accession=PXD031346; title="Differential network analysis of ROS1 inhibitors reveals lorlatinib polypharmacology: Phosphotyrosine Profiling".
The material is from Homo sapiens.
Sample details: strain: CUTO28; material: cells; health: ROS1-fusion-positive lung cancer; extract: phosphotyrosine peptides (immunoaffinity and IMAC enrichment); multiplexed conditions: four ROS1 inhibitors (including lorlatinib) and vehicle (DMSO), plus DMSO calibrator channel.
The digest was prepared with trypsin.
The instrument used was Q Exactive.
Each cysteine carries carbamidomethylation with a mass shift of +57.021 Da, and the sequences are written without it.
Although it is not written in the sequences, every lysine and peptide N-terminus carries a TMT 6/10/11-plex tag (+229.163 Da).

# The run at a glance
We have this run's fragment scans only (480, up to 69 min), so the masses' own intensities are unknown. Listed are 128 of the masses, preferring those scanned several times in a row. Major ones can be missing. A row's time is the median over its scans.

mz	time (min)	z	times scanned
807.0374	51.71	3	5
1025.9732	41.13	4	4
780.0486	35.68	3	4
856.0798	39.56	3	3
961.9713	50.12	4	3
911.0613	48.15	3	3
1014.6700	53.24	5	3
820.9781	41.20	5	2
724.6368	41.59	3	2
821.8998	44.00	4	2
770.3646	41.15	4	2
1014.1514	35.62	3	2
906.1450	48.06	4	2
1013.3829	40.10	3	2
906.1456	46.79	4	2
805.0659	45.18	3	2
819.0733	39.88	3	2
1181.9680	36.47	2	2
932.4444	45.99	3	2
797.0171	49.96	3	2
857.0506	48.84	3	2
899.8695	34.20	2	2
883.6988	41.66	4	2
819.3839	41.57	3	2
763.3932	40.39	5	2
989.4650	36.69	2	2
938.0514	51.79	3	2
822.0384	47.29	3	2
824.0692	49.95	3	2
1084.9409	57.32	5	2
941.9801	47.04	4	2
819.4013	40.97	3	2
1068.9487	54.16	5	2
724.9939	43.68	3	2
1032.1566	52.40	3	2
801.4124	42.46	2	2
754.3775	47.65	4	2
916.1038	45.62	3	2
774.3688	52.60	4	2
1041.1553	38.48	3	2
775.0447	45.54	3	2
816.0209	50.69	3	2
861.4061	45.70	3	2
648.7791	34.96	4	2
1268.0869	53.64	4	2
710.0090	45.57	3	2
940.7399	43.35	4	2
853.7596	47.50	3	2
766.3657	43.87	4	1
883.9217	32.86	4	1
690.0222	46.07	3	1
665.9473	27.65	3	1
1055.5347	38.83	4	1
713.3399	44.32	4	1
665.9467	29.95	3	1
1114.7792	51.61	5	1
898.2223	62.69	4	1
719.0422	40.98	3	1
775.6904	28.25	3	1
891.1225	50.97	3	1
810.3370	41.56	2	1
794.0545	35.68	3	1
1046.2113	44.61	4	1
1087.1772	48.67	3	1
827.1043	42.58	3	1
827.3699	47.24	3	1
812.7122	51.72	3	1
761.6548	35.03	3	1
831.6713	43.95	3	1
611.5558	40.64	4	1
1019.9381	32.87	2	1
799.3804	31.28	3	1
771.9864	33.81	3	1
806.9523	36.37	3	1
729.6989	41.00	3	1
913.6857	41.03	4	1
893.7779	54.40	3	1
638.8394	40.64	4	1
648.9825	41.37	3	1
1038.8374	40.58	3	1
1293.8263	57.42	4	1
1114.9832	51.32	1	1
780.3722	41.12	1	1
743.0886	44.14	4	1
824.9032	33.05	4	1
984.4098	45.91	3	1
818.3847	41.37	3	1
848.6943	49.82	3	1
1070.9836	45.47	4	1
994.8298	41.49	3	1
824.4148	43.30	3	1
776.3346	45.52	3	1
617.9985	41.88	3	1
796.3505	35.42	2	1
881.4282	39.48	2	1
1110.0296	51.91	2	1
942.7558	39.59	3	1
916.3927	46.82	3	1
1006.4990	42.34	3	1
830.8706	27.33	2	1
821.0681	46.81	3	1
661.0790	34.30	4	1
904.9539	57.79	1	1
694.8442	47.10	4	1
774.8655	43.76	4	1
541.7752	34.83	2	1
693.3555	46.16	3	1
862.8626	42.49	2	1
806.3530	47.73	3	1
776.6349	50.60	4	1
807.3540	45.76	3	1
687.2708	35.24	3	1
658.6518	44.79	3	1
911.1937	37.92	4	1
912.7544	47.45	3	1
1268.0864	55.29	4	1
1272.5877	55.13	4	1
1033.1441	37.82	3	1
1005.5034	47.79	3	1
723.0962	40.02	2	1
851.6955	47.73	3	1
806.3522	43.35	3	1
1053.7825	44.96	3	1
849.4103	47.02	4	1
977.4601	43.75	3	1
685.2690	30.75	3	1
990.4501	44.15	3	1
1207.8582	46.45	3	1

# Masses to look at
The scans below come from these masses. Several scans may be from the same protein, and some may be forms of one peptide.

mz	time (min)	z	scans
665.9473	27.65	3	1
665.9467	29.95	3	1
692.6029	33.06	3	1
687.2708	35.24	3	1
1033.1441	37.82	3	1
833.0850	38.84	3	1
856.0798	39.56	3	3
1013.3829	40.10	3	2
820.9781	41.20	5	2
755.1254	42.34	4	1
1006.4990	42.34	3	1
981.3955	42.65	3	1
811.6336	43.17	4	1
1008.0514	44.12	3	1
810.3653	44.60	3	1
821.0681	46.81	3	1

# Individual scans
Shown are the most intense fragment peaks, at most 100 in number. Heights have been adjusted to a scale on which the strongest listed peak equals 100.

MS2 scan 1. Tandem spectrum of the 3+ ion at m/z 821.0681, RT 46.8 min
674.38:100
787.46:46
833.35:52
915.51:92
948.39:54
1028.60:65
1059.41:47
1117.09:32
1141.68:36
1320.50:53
Best hit: TSQQLQLIDEQDSY(+79.97)IQSR, 0.90
Protein: Syntaxin-5 (STX5, Q13190)
Labelled peaks:
* 674.38 = b4
* 915.51 = b6
* 1028.60 = b7
* 948.39 = y7
* 1320.50 = y10
* 833.35 = y6
* 1059.41 = y8-NH3
* 787.46 = b5
* 1141.68 = b8

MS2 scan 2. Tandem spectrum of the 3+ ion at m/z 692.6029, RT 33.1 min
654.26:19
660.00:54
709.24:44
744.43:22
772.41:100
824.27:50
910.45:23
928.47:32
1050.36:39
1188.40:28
Best hit: ASSPAESS(+79.97)PEDSGY(+79.97)M(+15.99)R, 0.70 or ASSPAES(+79.97)SPEDSGY(+79.97)M(+15.99)R, 0.10 or ASS(+79.97)PAESSPEDSGY(+79.97)M(+15.99)R, 0.05
Localization is not certain.
Protein: Insulin receptor substrate 2 (IRS2, Q9Y4H2)
Labelled peaks, taking the likeliest candidate:
* 772.41 = b6
* 824.27 = y6
* 709.24 = y5
* 1050.36 = y8
* 928.47 = b8-H3PO4

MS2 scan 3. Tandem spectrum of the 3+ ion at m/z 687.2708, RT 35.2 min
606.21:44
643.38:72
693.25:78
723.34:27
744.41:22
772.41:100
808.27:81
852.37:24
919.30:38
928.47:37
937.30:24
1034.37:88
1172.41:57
Best hit: ASS(+79.97)PAESSPEDSGY(+79.97)MR, 0.70 or AS(+79.97)SPAESSPEDSGY(+79.97)MR, 0.15 or anything else, 0.15
Localization is not certain.
Protein: Insulin receptor substrate 2 (IRS2, Q9Y4H2)
Labelled peaks, taking the likeliest candidate:
* 1034.37 = y8
* 808.27 = y6
* 693.25 = y5
* 606.21 = y4
* 919.30 = y7-H2O
* 928.47 = b8-H3PO4
* 723.34 = b5
* 937.30 = y7
* 852.37 = b6

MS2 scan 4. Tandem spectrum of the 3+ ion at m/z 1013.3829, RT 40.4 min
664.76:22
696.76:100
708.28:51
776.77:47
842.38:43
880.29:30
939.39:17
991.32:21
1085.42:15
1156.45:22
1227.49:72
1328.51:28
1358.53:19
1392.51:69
Best hit: DGGGPGGDY(+79.97)AAMGACPASEQGY(+79.97)EEM(+15.99)R, 0.90
Protein: Receptor tyrosine-protein kinase erbB-3 (ERBB3, P21860)
Labelled peaks:
* 696.76 = y11(2+)
* 1227.49 = b11
* 1392.51 = y11
* 776.77 = y12(2+)
* 842.38 = b8
* 880.29 = y6
* 1328.51 = y11-CH4SO
* 664.76 = y11-CH4SO(2+)
* 1156.45 = b10
* 991.32 = y7-NH3
* 1358.53 = b12
* 1085.42 = b9

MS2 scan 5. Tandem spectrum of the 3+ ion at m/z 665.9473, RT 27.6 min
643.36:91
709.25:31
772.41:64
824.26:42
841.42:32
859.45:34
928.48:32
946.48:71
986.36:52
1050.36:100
Best hit: ASSPAESSPEDSGY(+79.97)M(+15.99)R, 0.90
Protein: Insulin receptor substrate 2 (IRS2, Q9Y4H2)
Labelled peaks:
* 1050.36 = y8
* 643.36 = b5
* 946.48 = b8
* 772.41 = b6
* 986.36 = y8-CH4SO
* 824.26 = y6
* 859.45 = b7
* 841.42 = b7-H2O
* 928.48 = b8-H2O
* 709.25 = y5

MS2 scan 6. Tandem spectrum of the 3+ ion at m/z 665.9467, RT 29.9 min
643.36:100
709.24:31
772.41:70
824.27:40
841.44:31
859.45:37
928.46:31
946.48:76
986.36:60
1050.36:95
Same precursor as scan 5, but 2 min later. The peaks in common include scan 5's b5, b6, b7, b8, y5, y6 and y8.
Best hit: ASSPAESSPEDSGY(+79.97)M(+15.99)R, 0.90
Protein: Insulin receptor substrate 2 (IRS2, Q9Y4H2)
Labelled peaks:
* 643.36 = b5
* 1050.36 = y8
* 946.48 = b8
* 772.41 = b6
* 986.36 = y8-CH4SO
* 824.27 = y6
* 859.45 = b7
* 709.24 = y5
* 841.44 = b7-H2O
* 928.46 = b8-H2O

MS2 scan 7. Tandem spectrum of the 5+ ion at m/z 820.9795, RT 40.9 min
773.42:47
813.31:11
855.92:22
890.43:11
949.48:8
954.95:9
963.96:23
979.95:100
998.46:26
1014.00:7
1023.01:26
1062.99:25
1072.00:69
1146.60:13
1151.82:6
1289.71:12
Best hit: LATEEPPPRS(+79.97)PPESESEPY(+79.97)TFSHPNNGDVSSK, 0.50 or anything else, 0.50
Protein: CUB domain-containing protein 1 (CDCP1, Q9H5V8), if the peptide is right
Labelled peaks:
* 979.95 = y15(2+)
* 1072.00 = b17(2+)
* 773.42 = b5
* 1023.01 = b17-H3PO4(2+)
* 998.46 = b16-H2O(2+)
* 1062.99 = b17-H2O(2+)
* 963.96 = b15(2+)
* 855.92 = b13(2+)
* 1146.60 = y9
* 1289.71 = b10-H3PO4
* 890.43 = b14-H2O(2+)
* 954.95 = b15-H2O(2+)

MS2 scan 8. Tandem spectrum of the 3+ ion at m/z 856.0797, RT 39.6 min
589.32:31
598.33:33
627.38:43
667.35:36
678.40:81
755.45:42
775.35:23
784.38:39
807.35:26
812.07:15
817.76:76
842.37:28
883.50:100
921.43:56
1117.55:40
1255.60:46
Best hit: FIHQQPQSSS(+79.97)PVY(+79.97)GSSAK, 0.55 or FIHQQPQS(+79.97)SSPVY(+79.97)GSSAK, 0.25 or FIHQQPQSS(+79.97)SPVY(+79.97)GSSAK, 0.10
Localization is not certain.
Protein: Paxillin (PXN, P49023)
Labelled peaks, taking the likeliest candidate:
* 883.50 = b5
* 678.40 = y5
* 921.43 = y6
* 627.38 = b3
* 755.45 = b4
* 1117.55 = y8
* 598.33 = b8(2+)
* 589.32 = b8-H2O(2+)
* 842.37 = y13(2+)

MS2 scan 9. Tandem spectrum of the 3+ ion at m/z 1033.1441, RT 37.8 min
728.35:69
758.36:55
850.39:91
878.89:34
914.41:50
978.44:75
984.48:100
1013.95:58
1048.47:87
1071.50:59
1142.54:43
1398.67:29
Best hit: LRY(+79.97)QNLENDEDGAQASPEPDGGVGTR, 0.90
Protein: Transmembrane protein 134 (TMEM134, Q9H6X4)
Labelled peaks:
* 984.48 = b5
* 850.39 = b11(2+)
* 1048.47 = b16-H2O(2+)
* 978.44 = b14(2+)
* 728.35 = b9(2+)
* 1071.50 = y11
* 1013.95 = b15(2+)
* 914.41 = b13(2+)
* 1142.54 = y12
* 878.89 = b12(2+)
* 1398.67 = y15

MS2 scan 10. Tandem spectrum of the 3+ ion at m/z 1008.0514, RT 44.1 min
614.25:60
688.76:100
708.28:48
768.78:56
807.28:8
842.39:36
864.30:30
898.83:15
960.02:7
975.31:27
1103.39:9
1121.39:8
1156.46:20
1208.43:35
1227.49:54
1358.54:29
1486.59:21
Against scan 4, this peptide measures about 15.99 Da lighter. Shared peaks include that scan's b8, b10, b11 and b12. Shifted by that mass, divided by the ion's charge: that scan's y6 to 864.30, y11(2+) to 688.76, y12(2+) to 768.78.
Best hit: DGGGPGGDY(+79.97)AAMGACPASEQGY(+79.97)EEMR, 0.90
Protein: Receptor tyrosine-protein kinase erbB-3 (ERBB3, P21860)
Labelled peaks:
* 688.76 = y11(2+)
* 768.78 = y12(2+)
* 1227.49 = b11
* 842.39 = b8
* 1208.43 = y9
* 864.30 = y6
* 1358.54 = b12
* 975.31 = y7-NH3
* 1486.59 = b14
* 1156.46 = b10
* 1103.39 = y8-H2O
* 807.28 = y5
* 1121.39 = y8

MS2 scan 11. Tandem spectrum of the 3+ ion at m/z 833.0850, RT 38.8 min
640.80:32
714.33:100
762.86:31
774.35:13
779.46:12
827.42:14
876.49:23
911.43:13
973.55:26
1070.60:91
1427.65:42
Best hit: Y(+79.97)STLHTQSAEPPPPPEPARI, 0.90
Protein: CD99 antigen-like protein 2 (CD99L2, Q8TCZ2)
Labelled peaks:
* 714.33 = b10(2+)
* 1070.60 = y10
* 1427.65 = b10
* 640.80 = b9-H2O(2+)
* 762.86 = b11(2+)
* 973.55 = y9
* 876.49 = y8
* 827.42 = prec-NH3(3+)
* 774.35 = b4
* 911.43 = b5

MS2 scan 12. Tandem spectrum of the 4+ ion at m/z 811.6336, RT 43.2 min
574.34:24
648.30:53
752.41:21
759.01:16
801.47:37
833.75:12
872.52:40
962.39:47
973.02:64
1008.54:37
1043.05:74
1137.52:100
Best hit: SLGSVQAPSYGARPVSSAAS(+79.97)VY(+79.97)AGAGGSGSR, 0.60 or SLGSVQAPSYGARPVS(+79.97)SAASVY(+79.97)AGAGGSGSR, 0.10 or SLGSVQAPSYGARPVSS(+79.97)AASVY(+79.97)AGAGGSGSR, 0.10 or anything else, 0.20
Localization is not certain.
Protein: Keratin, type I cytoskeletal 18 (KRT18, P05783) (or a close relative), if the peptide is right
Labelled peaks, taking the likeliest candidate:
* 1137.52 = y24-H3PO4(2+)
* 1043.05 = b20-H3PO4(2+)
* 973.02 = b18(2+)
* 872.52 = b7
* 1008.54 = b19(2+)
* 801.47 = b6
* 574.34 = b4
* 752.41 = b13(2+)

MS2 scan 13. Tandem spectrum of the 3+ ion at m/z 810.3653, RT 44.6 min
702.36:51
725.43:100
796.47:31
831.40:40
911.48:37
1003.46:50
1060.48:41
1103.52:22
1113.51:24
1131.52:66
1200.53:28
Best hit: QTGGEEGDGASGY(+79.97)DAYWK, 0.55 or QTGGEEGDGAS(+79.97)GYDAYWK, 0.35
Localization is not certain.
Protein: Zinc finger protein 330 (ZNF330, Q9Y3S2)
Labelled peaks, taking the likeliest candidate:
* 725.43 = y3
* 1131.52 = b10
* 702.36 = b5
* 1003.46 = b8
* 1060.48 = b9
* 831.40 = b6
* 911.48 = y5
* 796.47 = y4
* 1200.53 = b11-H2O
* 1113.51 = b10-H2O
* 1103.52 = a10

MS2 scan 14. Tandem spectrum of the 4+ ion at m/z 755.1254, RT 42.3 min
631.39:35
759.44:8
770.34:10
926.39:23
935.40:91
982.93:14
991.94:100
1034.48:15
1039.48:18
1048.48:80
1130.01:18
Best hit: NTDY(+79.97)TELHQQNTDLIYQTGPK, 0.90
Protein: Golgin subfamily A member 5 (GOLGA5, Q8TBA6)
Labelled peaks:
* 991.94 = b14(2+)
* 935.40 = b13(2+)
* 1048.48 = b15(2+)
* 631.39 = y4
* 926.39 = b13-H2O(2+)
* 1130.01 = b16(2+)
* 1039.48 = b15-H2O(2+)
* 982.93 = b14-H2O(2+)
* 770.34 = b10(2+)
* 759.44 = y5

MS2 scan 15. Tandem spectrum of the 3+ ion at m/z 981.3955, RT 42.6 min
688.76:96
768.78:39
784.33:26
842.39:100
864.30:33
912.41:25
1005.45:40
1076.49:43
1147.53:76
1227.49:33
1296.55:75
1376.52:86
Against scan 10, the neutral mass is about 79.97 Da lighter. The peaks in common include scan 10's b8, y6, y11(2+) and y12(2+). Shifted by that mass: scan 10's b10 to 1076.49, b11 to 1147.53.
Best hit: DGGGPGGDYAAMGACPASEQGY(+79.97)EEMR, 0.70 or DGGGPGGDYAAMGACPAS(+79.97)EQGYEEMR, 0.20
Localization is not certain.
Protein: Receptor tyrosine-protein kinase erbB-3 (ERBB3, P21860)
Labelled peaks, taking the likeliest candidate:
* 842.39 = b8
* 688.76 = y11(2+)
* 1376.52 = y11
* 1147.53 = b11
* 1076.49 = b10
* 1005.45 = b9
* 768.78 = y12(2+)
* 864.30 = y6

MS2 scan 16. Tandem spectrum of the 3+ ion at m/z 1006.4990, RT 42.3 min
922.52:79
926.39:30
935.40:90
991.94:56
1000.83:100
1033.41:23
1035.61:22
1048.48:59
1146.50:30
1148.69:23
Same neutral mass as scan 14, at another charge and at about the same time. Shared peaks include that scan's b13(2+), b14(2+) and b15(2+).
Best hit: NTDY(+79.97)TELHQQNTDLIYQTGPK, 0.90
Protein: Golgin subfamily A member 5 (GOLGA5, Q8TBA6)
Labelled peaks:
* 1000.83 = prec-NH3(3+)
* 935.40 = b13(2+)
* 922.52 = y6
* 1048.48 = b15(2+)
* 991.94 = b14(2+)
* 1146.50 = b7
* 926.39 = b13-H2O(2+)
* 1033.41 = b6
* 1148.69 = y8
* 1035.61 = y7

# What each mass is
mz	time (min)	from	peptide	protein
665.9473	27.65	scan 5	ASSPAESSPEDSGY(+79.97)M(+15.99)R	IRS2
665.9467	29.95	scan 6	ASSPAESSPEDSGY(+79.97)M(+15.99)R	IRS2
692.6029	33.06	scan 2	ASSPAESS(+79.97)PEDSGY(+79.97)M(+15.99)R (site uncertain)	IRS2
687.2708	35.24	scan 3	ASS(+79.97)PAESSPEDSGY(+79.97)MR (site uncertain)	IRS2
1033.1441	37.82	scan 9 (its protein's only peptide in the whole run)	LRY(+79.97)QNLENDEDGAQASPEPDGGVGTR	TMEM134 (rests on one peptide)
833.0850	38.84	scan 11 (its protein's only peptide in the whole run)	Y(+79.97)STLHTQSAEPPPPPEPARI	CD99L2 (rests on one peptide)
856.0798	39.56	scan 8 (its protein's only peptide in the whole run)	FIHQQPQSSS(+79.97)PVY(+79.97)GSSAK (site uncertain)	PXN (rests on one peptide)
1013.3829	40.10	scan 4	DGGGPGGDY(+79.97)AAMGACPASEQGY(+79.97)EEM(+15.99)R	ERBB3
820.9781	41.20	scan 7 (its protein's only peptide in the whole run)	LATEEPPPRS(+79.97)PPESESEPY(+79.97)TFSHPNNGDVSSK (uncertain)	CDCP1, if the peptide is right (rests on one peptide)
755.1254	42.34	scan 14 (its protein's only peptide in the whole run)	NTDY(+79.97)TELHQQNTDLIYQTGPK	GOLGA5 (rests on one peptide)
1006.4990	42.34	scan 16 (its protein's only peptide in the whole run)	NTDY(+79.97)TELHQQNTDLIYQTGPK	GOLGA5 (rests on one peptide)
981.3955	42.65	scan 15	DGGGPGGDYAAMGACPASEQGY(+79.97)EEMR (site uncertain)	ERBB3
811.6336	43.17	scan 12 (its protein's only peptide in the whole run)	SLGSVQAPSYGARPVSSAAS(+79.97)VY(+79.97)AGAGGSGSR (uncertain)	KRT18 (or a close relative), if the peptide is right (rests on one peptide)
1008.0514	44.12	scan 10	DGGGPGGDY(+79.97)AAMGACPASEQGY(+79.97)EEMR	ERBB3
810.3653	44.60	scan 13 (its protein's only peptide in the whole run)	QTGGEEGDGASGY(+79.97)DAYWK (site uncertain)	ZNF330 (rests on one peptide)
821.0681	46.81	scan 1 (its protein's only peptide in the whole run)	TSQQLQLIDEQDSY(+79.97)IQSR	STX5 (rests on one peptide)